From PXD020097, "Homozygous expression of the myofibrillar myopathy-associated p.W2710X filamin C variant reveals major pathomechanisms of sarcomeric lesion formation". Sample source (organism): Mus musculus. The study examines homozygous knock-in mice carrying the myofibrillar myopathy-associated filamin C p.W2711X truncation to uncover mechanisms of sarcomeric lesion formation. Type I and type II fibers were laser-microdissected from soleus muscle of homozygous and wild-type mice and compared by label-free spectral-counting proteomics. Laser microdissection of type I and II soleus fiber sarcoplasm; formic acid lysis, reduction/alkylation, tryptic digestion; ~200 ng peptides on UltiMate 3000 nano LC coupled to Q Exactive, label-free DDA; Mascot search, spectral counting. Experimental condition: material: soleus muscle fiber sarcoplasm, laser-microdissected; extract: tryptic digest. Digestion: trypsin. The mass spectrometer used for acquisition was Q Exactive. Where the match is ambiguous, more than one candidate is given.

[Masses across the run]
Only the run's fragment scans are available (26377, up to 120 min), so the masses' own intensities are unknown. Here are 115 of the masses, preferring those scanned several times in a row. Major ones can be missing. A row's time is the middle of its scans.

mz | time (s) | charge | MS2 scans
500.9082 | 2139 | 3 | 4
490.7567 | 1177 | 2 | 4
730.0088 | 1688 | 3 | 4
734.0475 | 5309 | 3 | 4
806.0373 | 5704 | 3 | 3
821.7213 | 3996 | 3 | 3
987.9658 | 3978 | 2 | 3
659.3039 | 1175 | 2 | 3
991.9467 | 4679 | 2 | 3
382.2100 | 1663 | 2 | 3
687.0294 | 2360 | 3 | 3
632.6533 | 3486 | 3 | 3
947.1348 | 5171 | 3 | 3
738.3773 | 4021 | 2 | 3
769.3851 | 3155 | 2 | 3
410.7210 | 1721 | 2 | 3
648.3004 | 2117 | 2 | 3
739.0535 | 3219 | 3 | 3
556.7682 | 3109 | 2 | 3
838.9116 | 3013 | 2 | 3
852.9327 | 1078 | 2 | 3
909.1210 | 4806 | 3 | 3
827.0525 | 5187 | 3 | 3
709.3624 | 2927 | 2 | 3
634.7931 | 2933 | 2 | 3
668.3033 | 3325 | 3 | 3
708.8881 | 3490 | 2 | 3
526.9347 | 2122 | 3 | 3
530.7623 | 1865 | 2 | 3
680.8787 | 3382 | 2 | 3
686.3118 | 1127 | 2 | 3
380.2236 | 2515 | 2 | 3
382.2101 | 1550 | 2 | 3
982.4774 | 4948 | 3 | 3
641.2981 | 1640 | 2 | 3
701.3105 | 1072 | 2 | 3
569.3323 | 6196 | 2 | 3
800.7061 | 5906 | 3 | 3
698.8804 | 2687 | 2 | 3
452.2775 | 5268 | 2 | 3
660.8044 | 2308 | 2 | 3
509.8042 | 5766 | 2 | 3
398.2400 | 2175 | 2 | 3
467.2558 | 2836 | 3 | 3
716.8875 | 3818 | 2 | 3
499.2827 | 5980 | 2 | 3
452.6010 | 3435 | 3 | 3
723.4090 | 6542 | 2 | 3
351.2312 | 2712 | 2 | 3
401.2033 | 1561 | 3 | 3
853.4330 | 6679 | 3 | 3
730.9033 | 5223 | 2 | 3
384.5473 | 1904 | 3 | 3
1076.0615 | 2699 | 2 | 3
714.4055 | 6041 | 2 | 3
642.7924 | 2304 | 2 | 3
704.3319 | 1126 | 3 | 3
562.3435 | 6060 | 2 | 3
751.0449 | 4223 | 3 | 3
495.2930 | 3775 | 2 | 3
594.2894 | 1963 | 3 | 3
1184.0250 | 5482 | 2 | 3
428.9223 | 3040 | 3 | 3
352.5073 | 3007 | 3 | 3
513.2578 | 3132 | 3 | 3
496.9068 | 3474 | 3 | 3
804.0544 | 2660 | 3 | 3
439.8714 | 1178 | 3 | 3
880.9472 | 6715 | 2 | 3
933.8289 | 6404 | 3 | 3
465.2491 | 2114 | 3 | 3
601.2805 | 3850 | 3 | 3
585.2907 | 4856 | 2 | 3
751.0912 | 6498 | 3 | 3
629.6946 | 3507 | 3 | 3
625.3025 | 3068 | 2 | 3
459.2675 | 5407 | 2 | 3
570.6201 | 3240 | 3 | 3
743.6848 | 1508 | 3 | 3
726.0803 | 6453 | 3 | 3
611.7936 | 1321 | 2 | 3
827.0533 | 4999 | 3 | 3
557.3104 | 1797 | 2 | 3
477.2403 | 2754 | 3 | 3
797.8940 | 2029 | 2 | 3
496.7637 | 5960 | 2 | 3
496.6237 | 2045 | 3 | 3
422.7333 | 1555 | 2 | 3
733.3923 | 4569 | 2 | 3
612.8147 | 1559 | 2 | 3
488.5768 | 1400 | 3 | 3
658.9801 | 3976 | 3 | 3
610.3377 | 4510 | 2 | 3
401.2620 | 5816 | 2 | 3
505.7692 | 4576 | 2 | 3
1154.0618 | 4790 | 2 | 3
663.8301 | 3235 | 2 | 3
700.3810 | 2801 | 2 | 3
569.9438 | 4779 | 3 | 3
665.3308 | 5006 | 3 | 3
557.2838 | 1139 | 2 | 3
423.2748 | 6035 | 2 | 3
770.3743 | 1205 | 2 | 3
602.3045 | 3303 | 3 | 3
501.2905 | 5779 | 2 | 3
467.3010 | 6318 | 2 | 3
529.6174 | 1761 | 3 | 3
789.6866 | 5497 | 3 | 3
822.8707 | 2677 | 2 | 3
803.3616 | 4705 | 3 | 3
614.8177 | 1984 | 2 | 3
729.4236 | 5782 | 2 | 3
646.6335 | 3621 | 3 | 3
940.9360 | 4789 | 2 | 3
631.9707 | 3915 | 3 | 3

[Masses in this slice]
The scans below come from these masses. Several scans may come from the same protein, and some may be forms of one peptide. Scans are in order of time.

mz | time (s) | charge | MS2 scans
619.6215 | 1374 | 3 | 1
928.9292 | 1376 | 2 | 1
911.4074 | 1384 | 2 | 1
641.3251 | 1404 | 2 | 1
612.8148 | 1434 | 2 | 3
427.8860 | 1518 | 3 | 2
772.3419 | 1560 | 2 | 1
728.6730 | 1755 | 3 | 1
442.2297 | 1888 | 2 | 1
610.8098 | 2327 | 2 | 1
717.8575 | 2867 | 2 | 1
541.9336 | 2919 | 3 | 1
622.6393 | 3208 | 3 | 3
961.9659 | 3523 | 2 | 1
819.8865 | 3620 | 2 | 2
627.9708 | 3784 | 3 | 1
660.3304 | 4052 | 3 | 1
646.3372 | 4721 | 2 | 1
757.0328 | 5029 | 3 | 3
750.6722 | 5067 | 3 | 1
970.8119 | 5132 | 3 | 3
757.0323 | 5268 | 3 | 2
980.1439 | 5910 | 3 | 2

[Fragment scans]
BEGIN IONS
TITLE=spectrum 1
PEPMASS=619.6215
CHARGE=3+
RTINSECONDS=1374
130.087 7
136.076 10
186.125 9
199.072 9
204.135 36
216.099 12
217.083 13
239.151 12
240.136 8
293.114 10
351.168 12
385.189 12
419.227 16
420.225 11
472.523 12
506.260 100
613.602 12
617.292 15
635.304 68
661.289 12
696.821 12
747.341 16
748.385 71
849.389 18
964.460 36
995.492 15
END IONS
Ions assigned: none
Peptide matches: no reliable match

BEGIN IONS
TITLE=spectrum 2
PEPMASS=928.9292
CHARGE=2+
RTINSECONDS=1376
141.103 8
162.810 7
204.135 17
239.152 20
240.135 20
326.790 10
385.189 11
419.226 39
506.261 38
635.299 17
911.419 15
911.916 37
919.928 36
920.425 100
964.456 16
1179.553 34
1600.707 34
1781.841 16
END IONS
Ions assigned: none
Peptide matches: none found

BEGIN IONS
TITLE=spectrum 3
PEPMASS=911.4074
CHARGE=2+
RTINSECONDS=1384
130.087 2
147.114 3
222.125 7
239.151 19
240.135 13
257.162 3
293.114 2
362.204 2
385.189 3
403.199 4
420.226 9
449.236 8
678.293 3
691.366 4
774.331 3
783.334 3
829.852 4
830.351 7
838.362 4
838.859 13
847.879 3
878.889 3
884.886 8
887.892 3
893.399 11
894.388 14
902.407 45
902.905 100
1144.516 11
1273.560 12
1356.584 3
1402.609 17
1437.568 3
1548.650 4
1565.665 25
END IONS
Ions assigned: y1 +K 147.11; y3 +SQ 362.20; y4 +S 449.24; y6 +LE 691.37; y10 1144.52; y11 +E 1273.56; y12 +E 1402.61; y13 +Y 1565.67; y13++ 783.33; b2 +QK 257.16; b3 +Y 420.23; b7 893.40; b13++ 774.33; b14++ +Q 838.36; y1-NH3 130.09; y13-NH3 1548.65; b2-H2O 239.15; b2-NH3 240.14; b3-NH3 403.20; b11-H2O++ 678.29; b14-NH3++ 829.85; prec-H2O++ 902.41; prec-NH3++ 902.91; internal YE 293.11; b14-NH3++ isotope 830.35
Peptide matches:
* QKYEESQSELESSQK and a sodium ion in place of a proton (+21.982 Da), position not fixed by the fragments (highly likely)
Source protein: Myosin-7 (Myh7, Q91Z83) (or a close relative)

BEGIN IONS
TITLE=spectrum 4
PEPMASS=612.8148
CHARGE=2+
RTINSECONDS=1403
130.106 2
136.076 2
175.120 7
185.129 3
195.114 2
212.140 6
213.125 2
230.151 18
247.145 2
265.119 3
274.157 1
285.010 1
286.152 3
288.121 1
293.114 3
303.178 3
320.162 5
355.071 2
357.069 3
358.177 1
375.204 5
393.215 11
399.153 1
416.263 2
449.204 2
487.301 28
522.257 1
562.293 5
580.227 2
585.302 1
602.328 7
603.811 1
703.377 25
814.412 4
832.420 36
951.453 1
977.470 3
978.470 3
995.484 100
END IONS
Ions assigned: y1 +R 175.12; y2 +Q 303.18; y3 +I 416.26; y4 +A 487.30; y5 +D 602.33; y6 +T 703.38; y7 +E 832.42; y8 +Y 995.48; y9++ +K 562.29; b2 +TK 230.15; b3 +Y 393.22; b4 +E 522.26; y2-NH3 286.15; y5-NH3 585.30; y7-H2O 814.41; y8-H2O 977.47; b2-H2O 212.14; b2-NH3 213.13; b3-H2O 375.20; prec-H2O++ 603.81; internal AI 185.13; internal YE-CO 265.12; internal TDA 288.12; internal YE 293.11; Imm-Y 136.08
Peptide matches:
* TKYETDAIQR (almost certain)
Source protein: Myosin-7 (Myh7, Q91Z83) (or a close relative)

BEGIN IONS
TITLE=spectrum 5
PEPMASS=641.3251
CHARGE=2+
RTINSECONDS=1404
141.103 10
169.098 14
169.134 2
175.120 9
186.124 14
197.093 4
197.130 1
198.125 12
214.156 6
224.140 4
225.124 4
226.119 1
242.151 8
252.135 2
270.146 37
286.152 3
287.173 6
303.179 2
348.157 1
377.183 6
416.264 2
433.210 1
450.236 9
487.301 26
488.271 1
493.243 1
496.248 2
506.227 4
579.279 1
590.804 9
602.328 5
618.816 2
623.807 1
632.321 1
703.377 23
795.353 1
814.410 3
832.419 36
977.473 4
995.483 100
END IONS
Compared with scan 4, this peptide measures about 57.02 Da heavier. Recurring here: that scan's y1, y2, y3, y4, y5, y6, y7 and y8. Moved by the same mass, divided by the ion's charge: that scan's b2 to 287.17, b3 to 450.24, b4 to 579.28, y9++ to 590.80.
Ions assigned: y1 +R 175.12; y2 +Q 303.18; y3 +I 416.26; y4 +A 487.30; y5 +D 602.33; y6 +T 703.38; y7 +E 832.42; y8 +Y 995.48; y9++ +K(+57.02) 590.80; b2 +TK(+57.02) 287.17; b3 +Y 450.24; b4 +E 579.28; b6 +TD 795.35; y2-NH3 286.15; y7-H2O 814.41; y8-H2O 977.47; b2-NH3 270.15; b3-NH3 433.21; prec-H2O++ 632.32; internal IQ-CO 214.16; internal IQ 242.15
Peptide matches:
* TK(+57.02)YETDAIQR (about even)
* (+57.02)-TKYETDAIQR (less likely)
Source protein: Myosin-7 (Myh7, Q91Z83) (or a close relative), if the peptide is right

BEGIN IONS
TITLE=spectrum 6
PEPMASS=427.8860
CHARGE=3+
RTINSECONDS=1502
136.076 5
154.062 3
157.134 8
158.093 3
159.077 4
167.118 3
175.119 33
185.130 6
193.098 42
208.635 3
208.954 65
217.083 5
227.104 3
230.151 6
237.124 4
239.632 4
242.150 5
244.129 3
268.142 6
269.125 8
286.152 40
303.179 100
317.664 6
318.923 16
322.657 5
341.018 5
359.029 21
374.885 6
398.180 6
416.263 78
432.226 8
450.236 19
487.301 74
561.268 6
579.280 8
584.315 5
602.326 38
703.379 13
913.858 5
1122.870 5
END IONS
Compared with scan 4, this peptide measures about 57.02 Da heavier. Recurring here: that scan's y1, y2, y3, y4, y5 and y6. Moved by the same mass: scan 4's b3 to 450.24, b4 to 579.28.
Ions assigned: y1 +R 175.12; y2 +Q 303.18; y3 +I 416.26; y3++ 208.64; y4 +A 487.30; y5 +D 602.33; y6 +T 703.38; b1 +(+57.02)-T 159.08; b3 +KY 450.24; b4 +E 579.28; b6++ +TD 398.18; y1-NH3 158.09; y2-NH3 286.15; y5-H2O 584.32; b3-H2O 432.23; b4-H2O 561.27; internal AI-CO 157.13; internal AI 185.13; internal TD 217.08; internal IQ 242.15; Imm-Y 136.08
Peptide matches:
* (+57.02)-TKYETDAIQR (more likely than not)
Source protein: Myosin-7 (Myh7, Q91Z83) (or a close relative), if the peptide is right

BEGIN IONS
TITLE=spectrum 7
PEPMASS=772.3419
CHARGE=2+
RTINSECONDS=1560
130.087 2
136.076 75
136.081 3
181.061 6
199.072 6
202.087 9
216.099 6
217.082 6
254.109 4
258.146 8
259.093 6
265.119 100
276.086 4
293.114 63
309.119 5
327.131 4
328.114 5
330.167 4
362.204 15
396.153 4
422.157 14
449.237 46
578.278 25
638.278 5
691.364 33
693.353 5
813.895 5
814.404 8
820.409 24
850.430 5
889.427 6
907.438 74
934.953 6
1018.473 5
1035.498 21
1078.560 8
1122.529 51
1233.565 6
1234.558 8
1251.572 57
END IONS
Compared with scan 3, the neutral mass is about 278.13 Da lighter. Shared peaks include scan 3's y3, y4 and y6.
Ions assigned: y3 +SQK 362.20; y4 +S 449.24; y5 +E 578.28; y6 +L 691.36; y7 +E 820.41; y8 +S 907.44; y9 +Q 1035.50; y10 +S 1122.53; y11 +E 1251.57; b2 +YE 293.11; b3 +E 422.16; y1-NH3 130.09; y2-NH3 258.15; y8-H2O 889.43; y9-NH3 1018.47; y11-H2O 1233.57; a2 265.12; internal ES-H2O 199.07; internal SQ 216.10; internal ES 217.08; internal EE 259.09; internal SEL 330.17; Imm-Y 136.08; y11-H2O isotope 1234.56
Peptide matches:
* YEESQSELESSQK (almost certain)
Source protein: Myosin-7 (Myh7, Q91Z83) (or a close relative)

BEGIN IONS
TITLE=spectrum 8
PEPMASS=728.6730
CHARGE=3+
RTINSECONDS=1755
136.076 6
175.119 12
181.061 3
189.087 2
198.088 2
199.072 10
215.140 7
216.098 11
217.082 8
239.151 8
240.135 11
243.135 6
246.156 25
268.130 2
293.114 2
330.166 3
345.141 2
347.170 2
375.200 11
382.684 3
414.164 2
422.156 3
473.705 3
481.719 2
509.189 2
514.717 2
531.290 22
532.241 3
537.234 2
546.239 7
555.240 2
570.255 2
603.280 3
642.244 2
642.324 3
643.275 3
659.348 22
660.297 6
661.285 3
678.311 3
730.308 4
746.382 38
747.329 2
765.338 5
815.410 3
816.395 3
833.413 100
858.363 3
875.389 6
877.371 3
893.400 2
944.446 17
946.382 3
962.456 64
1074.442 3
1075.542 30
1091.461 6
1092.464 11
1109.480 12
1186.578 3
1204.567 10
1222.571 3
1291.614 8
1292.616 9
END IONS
Ions assigned: y1 +R 175.12; y2 +A 246.16; y3 +E 375.20; y4 +K(+27.99) 531.29; y5 +Q 659.35; y6 +S 746.38; y7 +S 833.41; y8 +E 962.46; y9 +L 1075.54; y11 +SE 1291.61; b5 678.31; b6 +S 765.34; b7 +Q 893.40; b9 +SE 1109.48; b9++ 555.24; b10 +L 1222.57; y5-NH3 642.32; y7-H2O 815.41; y8-H2O 944.45; y10-H2O 1186.58; b2-H2O 239.15; b2-NH3 240.14; b4-NH3 532.24; b5-H2O 660.30; b5-NH3 661.29; b6-H2O 747.33; b7-H2O 875.39; b8-H2O++ 481.72; b9-H2O 1091.46; b9-H2O++ 546.24; internal ES-CO 189.09; internal SQ-H2O 198.09; internal ES-H2O 199.07; internal EL-CO 215.14; internal SQ 216.10; internal ES 217.08; internal EL 243.14; internal YE 293.11; internal SEL 330.17; internal ESQ 345.14; internal YEE 422.16; internal YEES 509.19; Imm-Y 136.08; y11 isotope 1292.62
Peptide matches:
* QKYEESQSELESSQK(+27.99)EAR (highly likely)
Source protein: Myosin-7 (Myh7, Q91Z83) (or a close relative)

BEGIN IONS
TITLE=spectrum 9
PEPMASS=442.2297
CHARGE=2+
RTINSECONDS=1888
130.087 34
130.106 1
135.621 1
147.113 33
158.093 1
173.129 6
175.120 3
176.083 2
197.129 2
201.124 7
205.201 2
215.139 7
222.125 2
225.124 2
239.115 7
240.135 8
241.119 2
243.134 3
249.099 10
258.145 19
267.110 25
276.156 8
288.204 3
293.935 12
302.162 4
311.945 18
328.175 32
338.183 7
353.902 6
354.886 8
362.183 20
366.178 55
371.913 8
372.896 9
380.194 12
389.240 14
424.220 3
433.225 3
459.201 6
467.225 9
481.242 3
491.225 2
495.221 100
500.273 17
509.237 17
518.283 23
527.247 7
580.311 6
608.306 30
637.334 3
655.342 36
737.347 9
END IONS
Ions assigned: y1 +K 147.11; y2 +E 276.16; y3 +L 389.24; y4 +E 518.28; y5 +H 655.34; y5++ 328.18; b3 +(+27.99)-SIH 366.18; b4 +E 495.22; b5 +L 608.31; b6 +E 737.35; y1-NH3 130.09; y2-H2O 258.15; y4-H2O 500.27; y5-H2O 637.33; a2 201.12; a3 338.18; a4 467.23; a5 580.31; prec-H2O++ 433.23; internal EL-CO 215.14; internal EL-H2O 225.12; internal HE-CO 239.12; internal EL 243.13; internal HE-H2O 249.10; internal HE 267.11; internal IHE-H2O 362.18; internal IHE 380.19; internal HELE 509.24
Peptide matches:
* (+27.99)-SIHELEK (highly likely)
Source protein: Myosin-7 (Myh7, Q91Z83) (or a close relative)

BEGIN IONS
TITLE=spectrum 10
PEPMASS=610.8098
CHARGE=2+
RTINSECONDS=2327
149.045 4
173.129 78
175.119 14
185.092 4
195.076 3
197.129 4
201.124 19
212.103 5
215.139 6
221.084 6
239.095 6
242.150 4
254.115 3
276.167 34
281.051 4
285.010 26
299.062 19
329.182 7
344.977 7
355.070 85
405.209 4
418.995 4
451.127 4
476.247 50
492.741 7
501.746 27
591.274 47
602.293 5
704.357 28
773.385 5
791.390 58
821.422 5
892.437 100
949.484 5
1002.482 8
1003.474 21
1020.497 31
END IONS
Ions assigned: y1 +R 175.12; y2 +T 276.17; y3 +E 405.21; y4 +A 476.25; y5 +D 591.27; y6 +L 704.36; y7 +S 791.39; y8 +T 892.44; y9 +Q 1020.50; b2 +SL 201.12; b3 +Q 329.18; y7-H2O 773.39; y9-H2O 1002.48; y9-NH3 1003.47; y9-H2O++ 501.75; a2 173.13; prec-NH3++ 602.29; internal LQ 242.15
Peptide matches:
* SLQTSLDAETR (almost certain)
Source protein: Myosin-7 (Myh7, Q91Z83) (or a close relative)

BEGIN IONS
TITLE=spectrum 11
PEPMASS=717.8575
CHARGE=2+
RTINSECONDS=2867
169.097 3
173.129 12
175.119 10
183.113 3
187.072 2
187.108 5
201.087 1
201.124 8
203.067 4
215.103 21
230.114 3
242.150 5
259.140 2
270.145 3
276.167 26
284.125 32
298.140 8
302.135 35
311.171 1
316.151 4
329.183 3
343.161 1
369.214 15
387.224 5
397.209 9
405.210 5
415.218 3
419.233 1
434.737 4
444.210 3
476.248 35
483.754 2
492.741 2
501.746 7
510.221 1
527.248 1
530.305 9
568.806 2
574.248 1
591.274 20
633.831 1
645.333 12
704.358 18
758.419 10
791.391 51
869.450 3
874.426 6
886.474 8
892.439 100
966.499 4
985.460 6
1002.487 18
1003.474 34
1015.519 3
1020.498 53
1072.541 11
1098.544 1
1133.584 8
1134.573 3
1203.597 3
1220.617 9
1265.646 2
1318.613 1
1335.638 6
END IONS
Compared with scan 10, the neutral mass is about 214.10 Da heavier. Recurring here: that scan's y2, y3, y4, y5, y6, y7, y8 and y9. Moved by the same mass: scan 10's b2 to 415.22 (b4 here).
Ions assigned: y1 +R 175.12; y2 +T 276.17; y3 +E 405.21; y4 +A 476.25; y5 +D 591.27; y6 +L 704.36; y7 +S 791.39; y8 +T 892.44; y9 +Q 1020.50; y10 +L 1133.58; y11 +S 1220.62; y12 +D 1335.64; b2 +VD 215.10; b3 +S 302.14; b4 +L 415.22; y2-NH3 259.14; y5-NH3 574.25; y8-H2O 874.43; y9-H2O 1002.49; y9-NH3 1003.47; y9-H2O++ 501.75; y11-NH3 1203.60; y12-NH3 1318.61; b3-H2O 284.13; b4-H2O 397.21; a2 187.11; a4 387.22; internal SL-CO 173.13; internal SL-H2O 183.11; internal DA 187.07; internal AE 201.09; internal SL 201.12; internal DS 203.07; internal QT 230.11; internal LQ 242.15; internal DSL-H2O 298.14; internal SLQ-H2O 311.17; internal DSL 316.15; internal SLQ 329.18; internal DSLQ 444.21
Peptide matches:
* VDSLQTSLDAETR (almost certain)
Source protein: Myosin-7 (Myh7, Q91Z83) (or a close relative)

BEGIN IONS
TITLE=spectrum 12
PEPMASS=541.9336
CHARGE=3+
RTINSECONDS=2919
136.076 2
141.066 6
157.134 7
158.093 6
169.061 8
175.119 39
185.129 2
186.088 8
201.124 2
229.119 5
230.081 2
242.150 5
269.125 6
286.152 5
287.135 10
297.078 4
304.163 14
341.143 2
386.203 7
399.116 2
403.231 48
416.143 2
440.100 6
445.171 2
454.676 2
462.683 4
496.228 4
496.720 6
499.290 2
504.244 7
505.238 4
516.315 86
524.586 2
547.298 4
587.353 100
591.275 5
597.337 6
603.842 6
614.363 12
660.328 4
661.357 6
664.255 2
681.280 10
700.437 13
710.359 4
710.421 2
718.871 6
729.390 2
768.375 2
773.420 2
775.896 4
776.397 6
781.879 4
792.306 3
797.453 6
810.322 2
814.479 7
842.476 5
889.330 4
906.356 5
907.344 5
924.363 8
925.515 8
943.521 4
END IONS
Ions assigned: y1 +R 175.12; y2 +E 304.16; y3 +V 403.23; y4 +I 516.32; y5 +A 587.35; y6 +I 700.44; y7 +N 814.48; y8 +E 943.52; b2 +AN 186.09; b4 +D(+23.96)D 440.10; b6 +LK 681.28; b6++ 341.14; b7 +E 810.32; b8 +N 924.36; b8++ 462.68; y2-H2O 286.15; y2-NH3 287.14; y3-NH3 386.20; y4-NH3 499.29; y7-NH3 797.45; y8-H2O 925.52; y13-NH3++ 768.38; b2-NH3 169.06; b6-NH3 664.26; b7-H2O 792.31; b8-H2O 906.36; b8-NH3 907.34; a2 158.09; a3 297.08; internal IA-CO 157.13; internal IA 185.13; internal DL-CO 201.12; internal DL 229.12
Peptide matches:
* ANDDLKENIAIVER plus an aluminium ion in place of three protons (+23.958 Da), site not determined (highly likely)
Source protein: Myosin-7 (Myh7, Q91Z83) (or a close relative)

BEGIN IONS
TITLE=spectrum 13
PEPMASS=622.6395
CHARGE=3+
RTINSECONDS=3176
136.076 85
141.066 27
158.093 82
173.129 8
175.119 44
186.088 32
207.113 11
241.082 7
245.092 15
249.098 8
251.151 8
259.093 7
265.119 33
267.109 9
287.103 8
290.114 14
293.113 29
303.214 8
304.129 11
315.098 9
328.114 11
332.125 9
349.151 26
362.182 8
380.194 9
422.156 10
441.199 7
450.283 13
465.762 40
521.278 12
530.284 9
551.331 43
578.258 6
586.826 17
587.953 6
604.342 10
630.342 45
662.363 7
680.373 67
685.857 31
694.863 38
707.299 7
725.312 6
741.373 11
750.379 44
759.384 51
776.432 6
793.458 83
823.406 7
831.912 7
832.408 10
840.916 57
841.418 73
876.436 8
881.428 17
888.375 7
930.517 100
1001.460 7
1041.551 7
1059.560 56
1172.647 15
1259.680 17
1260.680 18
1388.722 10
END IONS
Ions assigned: y1 +R 175.12; y2 +K 303.21; y3 +F 450.28; y4 +T 551.33; y5 +E 680.37; y6 +L 793.46; y7 +H 930.52; y7++ 465.76; y8 +E 1059.56; y8++ 530.28; y9 +L 1172.65; y9++ 586.83; y10 +S 1259.68; y10++ 630.34; y11 +E 1388.72; y11++ 694.86; y12++ +E 759.38; y13++ +Y 840.92; y14++ +A 876.44; b2 +NA 186.09; b3 +Y 349.15; y5-H2O 662.36; y6-NH3 776.43; y8-H2O 1041.55; y8-H2O++ 521.28; y11-H2O++ 685.86; y12-H2O++ 750.38; y13-H2O++ 831.91; y13-NH3++ 832.41; b3-NH3 332.13; a2 158.09; internal EE-H2O 241.08; internal EH-H2O 249.10; internal HL 251.15; internal EE 259.09; internal YE-CO 265.12; internal EH 267.11; internal YE 293.11; internal LEH-H2O 362.18; internal LEH 380.19; internal YEE 422.16; Imm-Y 136.08; y13++ isotope 841.42; y10 isotope 1260.68
Peptide matches:
* NAYEESLEHLETFKR (almost certain)
Source protein: Myosin-7 (Myh7, Q91Z83) (or a close relative)

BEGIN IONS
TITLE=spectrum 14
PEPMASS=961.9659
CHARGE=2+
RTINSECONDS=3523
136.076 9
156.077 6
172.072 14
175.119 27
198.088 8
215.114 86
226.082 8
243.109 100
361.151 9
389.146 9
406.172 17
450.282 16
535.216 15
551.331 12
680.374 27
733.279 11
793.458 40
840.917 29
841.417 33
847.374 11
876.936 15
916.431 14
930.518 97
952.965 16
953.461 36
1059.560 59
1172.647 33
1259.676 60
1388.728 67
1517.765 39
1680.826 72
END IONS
Relative to scan 13, this peptide measures about 57.02 Da heavier. Recurring here: that scan's y5, y6, y7, y8, y9, y10, y11 and y13++. Shifted by that mass: scan 13's b2 to 243.11, b3 to 406.17.
Ions assigned: y1 +R 175.12; y3 +FK 450.28; y4 +T 551.33; y5 +E 680.37; y6 +L 793.46; y7 +H 930.52; y8 +E 1059.56; y9 +L 1172.65; y10 +S 1259.68; y11 +E 1388.73; y12 +E 1517.77; y13 +Y 1680.83; y13++ 840.92; b1 +(+57.02)-N 172.07; b2 +A 243.11; b3 +Y 406.17; b4 +E 535.22; b2-NH3 226.08; b3-NH3 389.15; b6-H2O 733.28; a2 215.11; prec-H2O++ 952.97; prec-NH3++ 953.46; Imm-Y 136.08; y13++ isotope 841.42
Peptide matches:
* (+57.02)-NAYEESLEHLETFKR (highly likely)
Source protein: Myosin-7 (Myh7, Q91Z83) (or a close relative)

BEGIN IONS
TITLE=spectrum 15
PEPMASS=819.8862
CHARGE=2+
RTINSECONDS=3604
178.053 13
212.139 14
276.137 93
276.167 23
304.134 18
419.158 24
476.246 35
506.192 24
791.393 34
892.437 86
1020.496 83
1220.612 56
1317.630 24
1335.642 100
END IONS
Against scan 11, the neutral mass is about 204.06 Da heavier. Recurring here: scan 11's y2, y4, y7, y8, y9, y11 and y12. Moved by the same mass: that scan's b2 to 419.16 (b3 here), b3 to 506.19 (b4 here).
Ions assigned: y2 +TR 276.17; y4 +AE 476.25; y7 +SLD 791.39; y8 +T 892.44; y9 +Q 1020.50; y11 +SL 1220.61; y12 +D 1335.64; b2 +(+57.02)-M(+15.99)V 304.13; b3 +D 419.16; b4 +S 506.19; y12-H2O 1317.63; a2 276.14
Peptide matches:
* (+57.02)-M(+15.99)VDSLQTSLDAETR (more likely than not)
Source protein: Myosin-7 (Myh7, Q91Z83) (or a close relative), if the peptide is right

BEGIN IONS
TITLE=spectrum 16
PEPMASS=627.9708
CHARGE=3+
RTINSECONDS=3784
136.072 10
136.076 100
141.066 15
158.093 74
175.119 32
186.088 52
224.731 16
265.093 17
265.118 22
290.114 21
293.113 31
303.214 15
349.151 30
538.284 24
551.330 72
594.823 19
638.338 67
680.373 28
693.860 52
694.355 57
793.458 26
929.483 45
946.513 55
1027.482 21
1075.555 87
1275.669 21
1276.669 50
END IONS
Compared with scan 13, this peptide measures about 15.99 Da heavier. Recurring here: scan 13's b2, b3, y1, y2, y4, y5 and y6. Moved by the same mass, divided by the ion's charge: that scan's y7 to 946.51, y8 to 1075.56, y8++ to 538.28, y9++ to 594.82, y10 to 1275.67.
Ions assigned: y1 +R 175.12; y2 +K 303.21; y4 +TF 551.33; y5 +E 680.37; y6 +L 793.46; y7 +H(+15.99) 946.51; y8 +E 1075.56; y8++ 538.28; y9++ +L 594.82; y10 +S 1275.67; y10++ 638.34; b2 +NA 186.09; b3 +Y 349.15; y7-NH3 929.48; y11-H2O++ 693.86; a2 158.09; internal YE-CO 265.12; internal YE 293.11; Imm-Y 136.08; y11-H2O++ isotope 694.36
Peptide matches:
* NAYEESLEH(+15.99)LETFKR (highly likely)
Source protein: Myosin-7 (Myh7, Q91Z83) (or a close relative)

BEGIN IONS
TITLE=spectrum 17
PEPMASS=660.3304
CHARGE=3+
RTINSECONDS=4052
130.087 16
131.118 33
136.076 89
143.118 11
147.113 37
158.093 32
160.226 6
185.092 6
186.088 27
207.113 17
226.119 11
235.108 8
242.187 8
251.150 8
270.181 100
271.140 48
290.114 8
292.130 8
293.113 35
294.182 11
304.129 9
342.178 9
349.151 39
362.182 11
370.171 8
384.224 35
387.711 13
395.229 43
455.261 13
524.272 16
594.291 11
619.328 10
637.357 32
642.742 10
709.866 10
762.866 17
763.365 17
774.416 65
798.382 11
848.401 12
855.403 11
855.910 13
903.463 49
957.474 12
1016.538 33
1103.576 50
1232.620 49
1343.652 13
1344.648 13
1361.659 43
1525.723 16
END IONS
Ions assigned: y1 +K 147.11; y2 +F 294.18; y3 +T 395.23; y4 +E 524.27; y5 +L 637.36; y6 +H 774.42; y6++ 387.71; y7 +E 903.46; y8 +L 1016.54; y9 +S 1103.58; y10 +E 1232.62; y11 +E 1361.66; y12++ +Y 762.87; y13++ +A 798.38; y14++ +N 855.40; b2 +LK(+27.99) 270.18; b3 +N 384.22; b4 +A 455.26; y1-NH3 130.09; y11-H2O 1343.65; a2 242.19; internal NA-CO 158.09; internal NA 186.09; internal AY-CO 207.11; internal AY 235.11; internal HL 251.15; internal K(+27.99)N 271.14; internal YE 293.11; internal K(+27.99)NA 342.18; internal NAY 349.15; Imm-Y 136.08; y12++ isotope 763.37; y14++ isotope 855.91; y11-H2O isotope 1344.65
Peptide matches:
* LK(+27.99)NAYEESLEHLETFK (highly likely)
Source protein: Myosin-7 (Myh7, Q91Z83) (or a close relative)

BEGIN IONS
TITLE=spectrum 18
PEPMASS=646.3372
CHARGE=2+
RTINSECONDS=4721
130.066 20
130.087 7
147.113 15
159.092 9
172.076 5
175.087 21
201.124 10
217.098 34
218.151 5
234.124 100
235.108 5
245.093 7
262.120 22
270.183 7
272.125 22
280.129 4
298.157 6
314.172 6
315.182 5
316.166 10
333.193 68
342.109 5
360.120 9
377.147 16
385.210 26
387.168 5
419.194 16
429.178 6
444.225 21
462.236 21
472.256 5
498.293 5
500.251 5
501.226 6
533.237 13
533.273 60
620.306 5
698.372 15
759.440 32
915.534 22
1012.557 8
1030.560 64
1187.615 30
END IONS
Ions assigned: y1 +K 147.11; y2 +W 333.19; y3 +E 462.24; y4 +A 533.27; y6 +IL 759.44; y7 +K(+27.99) 915.53; y8 +D 1030.56; b2 +NF 262.12; b3 +D 377.15; b4 +K(+27.99) 533.24; y1-NH3 130.09; y2-H2O 315.18; y2-NH3 316.17; y3-H2O 444.23; y8-H2O 1012.56; b2-NH3 245.09; b3-NH3 360.12; a2 234.12; internal K(+27.99)I 270.18; internal DK(+27.99) 272.13; internal LAE 314.17; internal DK(+27.99)I 385.21; internal AEW 387.17; internal FDK(+27.99) 419.19; internal DK(+27.99)IL 498.29; internal LAEW 500.25; Imm-W 159.09
Peptide matches:
* NFDK(+27.99)ILAEWK (highly likely)
Source protein: Myosin-7 (Myh7, Q91Z83) (or a close relative)

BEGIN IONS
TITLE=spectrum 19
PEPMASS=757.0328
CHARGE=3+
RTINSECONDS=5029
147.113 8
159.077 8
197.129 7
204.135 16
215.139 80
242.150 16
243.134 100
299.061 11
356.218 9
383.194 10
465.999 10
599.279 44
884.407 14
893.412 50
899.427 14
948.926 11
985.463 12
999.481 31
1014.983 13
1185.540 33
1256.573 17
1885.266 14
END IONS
Ions assigned: y1 +K 147.11; y2 +G 204.14; y5 +HEE 599.28; y9 999.48; y10 +E(+57.02) 1185.54; y11 +A 1256.57; y16++ 893.41; b2 +LE 243.13; b3 +L 356.22; y16-H2O++ 884.41; y17-NH3++ 948.93; a2 215.14; internal SA 159.08; internal LQ 242.15
Peptide matches:
* LELQSALEEAE(+57.02)ASLEHEEGK (less likely)
* LELQSALEEAEASLE(+57.02)HEEGK (less likely)
Source protein: Myosin-7 (Myh7, Q91Z83) (or a close relative), if the peptide is right

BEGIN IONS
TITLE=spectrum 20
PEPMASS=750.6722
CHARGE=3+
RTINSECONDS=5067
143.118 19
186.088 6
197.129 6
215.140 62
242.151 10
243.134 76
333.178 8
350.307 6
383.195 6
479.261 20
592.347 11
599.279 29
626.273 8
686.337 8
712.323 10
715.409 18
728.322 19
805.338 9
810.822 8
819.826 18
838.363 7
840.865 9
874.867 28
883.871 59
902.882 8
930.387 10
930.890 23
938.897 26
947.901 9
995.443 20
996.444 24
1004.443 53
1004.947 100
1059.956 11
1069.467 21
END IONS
Ions assigned: y3 +EGK 333.18; y5 +HE 599.28; y6 +E 728.32; y16++ 883.87; y17++ +Q 947.90; y18++ +L 1004.44; b2 +LE 243.13; y16-H2O++ 874.87; y17-H2O++ 938.90; y18-H2O++ 995.44; y19-H2O++ 1059.96; a2 215.14; internal LQ 242.15; y18++ isotope 1004.95
Peptide matches:
* LELQSALEEAEASLEHEEGK and a calcium ion in place of two protons (+37.947 Da), position not fixed by the fragments (about even)
Source protein: Myosin-7 (Myh7, Q91Z83) (or a close relative), if the peptide is right

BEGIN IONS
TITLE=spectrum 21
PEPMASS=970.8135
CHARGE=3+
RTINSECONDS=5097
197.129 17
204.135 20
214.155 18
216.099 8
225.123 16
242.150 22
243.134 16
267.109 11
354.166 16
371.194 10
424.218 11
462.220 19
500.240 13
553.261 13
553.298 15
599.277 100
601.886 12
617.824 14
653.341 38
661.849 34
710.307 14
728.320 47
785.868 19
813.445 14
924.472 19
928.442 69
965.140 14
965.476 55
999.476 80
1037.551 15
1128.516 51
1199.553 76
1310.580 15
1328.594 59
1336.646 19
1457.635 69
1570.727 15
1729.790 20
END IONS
Ions assigned: y2 +GK 204.14; y4 +EE 462.22; y5 +H 599.28; y6 +E 728.32; y8 +SL 928.44; y9 +A 999.48; y9++ 500.24; y10 +E 1128.52; y11 +A 1199.55; y12 +E 1328.59; y13 +E 1457.64; y14 +L 1570.73; y14++ 785.87; b2 +QL 242.15; b3 +E 371.19; y6-H2O 710.31; y12-H2O 1310.58; b2-NH3 225.12; b3-NH3 354.17; b4-H2O 424.22; b5-H2O 553.26; b8-NH3 924.47; b9-NH3 1037.55; b12-H2O++ 661.85; a2 214.16; prec-NH3+++ 965.14; internal QS 216.10; internal LE 243.13; internal EH 267.11
Peptide matches:
* QLEAEKLELQSALEEAEASLEHEEGK (almost certain)
Source protein: Myosin-7 (Myh7, Q91Z83)

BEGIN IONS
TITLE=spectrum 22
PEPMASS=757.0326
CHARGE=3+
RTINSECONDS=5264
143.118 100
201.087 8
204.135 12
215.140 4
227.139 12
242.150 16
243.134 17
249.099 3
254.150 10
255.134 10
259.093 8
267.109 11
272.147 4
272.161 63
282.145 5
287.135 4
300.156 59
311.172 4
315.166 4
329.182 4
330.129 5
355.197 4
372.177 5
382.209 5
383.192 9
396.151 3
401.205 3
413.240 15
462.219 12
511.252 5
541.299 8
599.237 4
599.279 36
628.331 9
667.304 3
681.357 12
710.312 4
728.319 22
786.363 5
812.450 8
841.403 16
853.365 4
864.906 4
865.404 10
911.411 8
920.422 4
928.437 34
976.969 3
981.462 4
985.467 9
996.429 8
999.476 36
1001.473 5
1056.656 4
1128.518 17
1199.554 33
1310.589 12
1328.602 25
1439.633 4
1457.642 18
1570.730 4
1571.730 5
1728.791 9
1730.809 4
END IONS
Against scan 21, the neutral mass is about 641.34 Da lighter. Shared peaks include that scan's y6, y8, y9, y10, y11, y12, y13 and y14.
Ions assigned: y2 +GK 204.14; y4 +EE 462.22; y5 +H 599.28; y6 +E 728.32; y7 +L 841.40; y8 +S 928.44; y9 +A 999.48; y10 +E 1128.52; y11 +A 1199.55; y12 +E 1328.60; y13 +E 1457.64; y14 +L 1570.73; y16 +SA 1728.79; y16++ 864.91; y18++ +LQ 985.47; b2 +(+57.02)-LE 300.16; b3 +L 413.24; b4 +Q 541.30; b5 +S 628.33; b7 +AL 812.45; y3-H2O 315.17; y6-H2O 710.31; y8-NH3 911.41; y9-H2O 981.46; y12-H2O 1310.59; y13-H2O 1439.63; y17-NH3++ 920.42; b2-H2O 282.15; b6-H2O 681.36; a1 143.12; a2 272.16; internal EA 201.09; internal EL-CO 215.14; internal LQ 242.15; internal EL 243.13; internal EH-H2O 249.10; internal EE 259.09; internal EH 267.11; internal QSA 287.14; internal LQS-H2O 311.17; internal LQS 329.18; internal EEA 330.13; internal LEE 372.18; internal EHE 396.15; internal SALE 401.21; y14 isotope 1571.73
Peptide matches:
* (+57.02)-LELQSALEEAEASLEHEEGK (more likely than not)
Source protein: Myosin-7 (Myh7, Q91Z83) (or a close relative), if the peptide is right

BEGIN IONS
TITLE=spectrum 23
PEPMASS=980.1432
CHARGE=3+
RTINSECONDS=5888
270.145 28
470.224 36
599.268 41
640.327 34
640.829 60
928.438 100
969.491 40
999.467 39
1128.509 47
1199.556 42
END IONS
Ions assigned: y8 928.44; y9 +A 999.47; y10 +E 1128.51; y11 +A 1199.56; b2 +(+27.99)-QL 270.15; b4 +EA 470.22; b5 +E 599.27; b8 +KLE 969.49; b11-H2O++ 640.33; b11-NH3++ 640.83
Peptide matches:
* (+27.99)-QLEAEKLELQSALEEAEASLEHEEGK (about even)
Source protein: Myosin-7 (Myh7, Q91Z83), if the peptide is right

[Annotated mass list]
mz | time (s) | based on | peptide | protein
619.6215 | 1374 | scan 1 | unassigned | -
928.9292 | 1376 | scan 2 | unassigned | -
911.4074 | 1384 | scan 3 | QKYEESQSELESSQK with a sodium ion in place of a proton (+21.982 Da) (unlocalised) | Myh7 (or a close relative)
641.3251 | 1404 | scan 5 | TK(+57.02)YETDAIQR (uncertain) | Myh7 (or a close relative), if the peptide is right
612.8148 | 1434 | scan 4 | TKYETDAIQR | Myh7 (or a close relative)
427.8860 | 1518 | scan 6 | (+57.02)-TKYETDAIQR (uncertain) | Myh7 (or a close relative), if the peptide is right
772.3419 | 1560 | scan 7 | YEESQSELESSQK | Myh7 (or a close relative)
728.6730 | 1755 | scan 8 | QKYEESQSELESSQK(+27.99)EAR | Myh7 (or a close relative)
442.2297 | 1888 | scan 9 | (+27.99)-SIHELEK | Myh7 (or a close relative)
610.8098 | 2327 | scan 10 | SLQTSLDAETR | Myh7 (or a close relative)
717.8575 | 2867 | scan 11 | VDSLQTSLDAETR | Myh7 (or a close relative)
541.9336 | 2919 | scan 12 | ANDDLKENIAIVER + an aluminium ion in place of three protons (+23.958 Da) (site open) | Myh7 (or a close relative)
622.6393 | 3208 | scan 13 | NAYEESLEHLETFKR | Myh7 (or a close relative)
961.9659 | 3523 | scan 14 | (+57.02)-NAYEESLEHLETFKR | Myh7 (or a close relative)
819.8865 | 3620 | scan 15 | (+57.02)-M(+15.99)VDSLQTSLDAETR (uncertain) | Myh7 (or a close relative), if the peptide is right
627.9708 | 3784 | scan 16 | NAYEESLEH(+15.99)LETFKR | Myh7 (or a close relative)
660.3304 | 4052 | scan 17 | LK(+27.99)NAYEESLEHLETFK | Myh7 (or a close relative)
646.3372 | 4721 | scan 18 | NFDK(+27.99)ILAEWK | Myh7 (or a close relative)
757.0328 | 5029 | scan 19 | LELQSALEEAE(+57.02)ASLEHEEGK (only a guess) | Myh7 (or a close relative), if the peptide is right
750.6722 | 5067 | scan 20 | LELQSALEEAEASLEHEEGK, carrying a calcium ion in place of two protons (+37.947 Da) at an undetermined site (only a guess) | Myh7 (or a close relative), if the peptide is right
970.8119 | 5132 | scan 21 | QLEAEKLELQSALEEAEASLEHEEGK | Myh7
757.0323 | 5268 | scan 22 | (+57.02)-LELQSALEEAEASLEHEEGK (uncertain) | Myh7 (or a close relative), if the peptide is right
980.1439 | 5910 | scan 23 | (+27.99)-QLEAEKLELQSALEEAEASLEHEEGK (only a guess) | Myh7, if the peptide is right

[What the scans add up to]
- Scans 3, 4, 7, 8, 9, 10, 11, 12, 13, 14, 16, 17, 18 and 21: 12 peptides of Myosin-7 (Myh7, Q91Z83). These scans cover residues 1373-1382, 1448-1475, 1484-1500, 1522-1528, 1532-1557, 1594-1606 and 1663-1676 of its 1935 residues. 11 of the peptides could also come from a close relative. Scans 5, 6, 15, 19, 20, 22 and 23 may belong here too.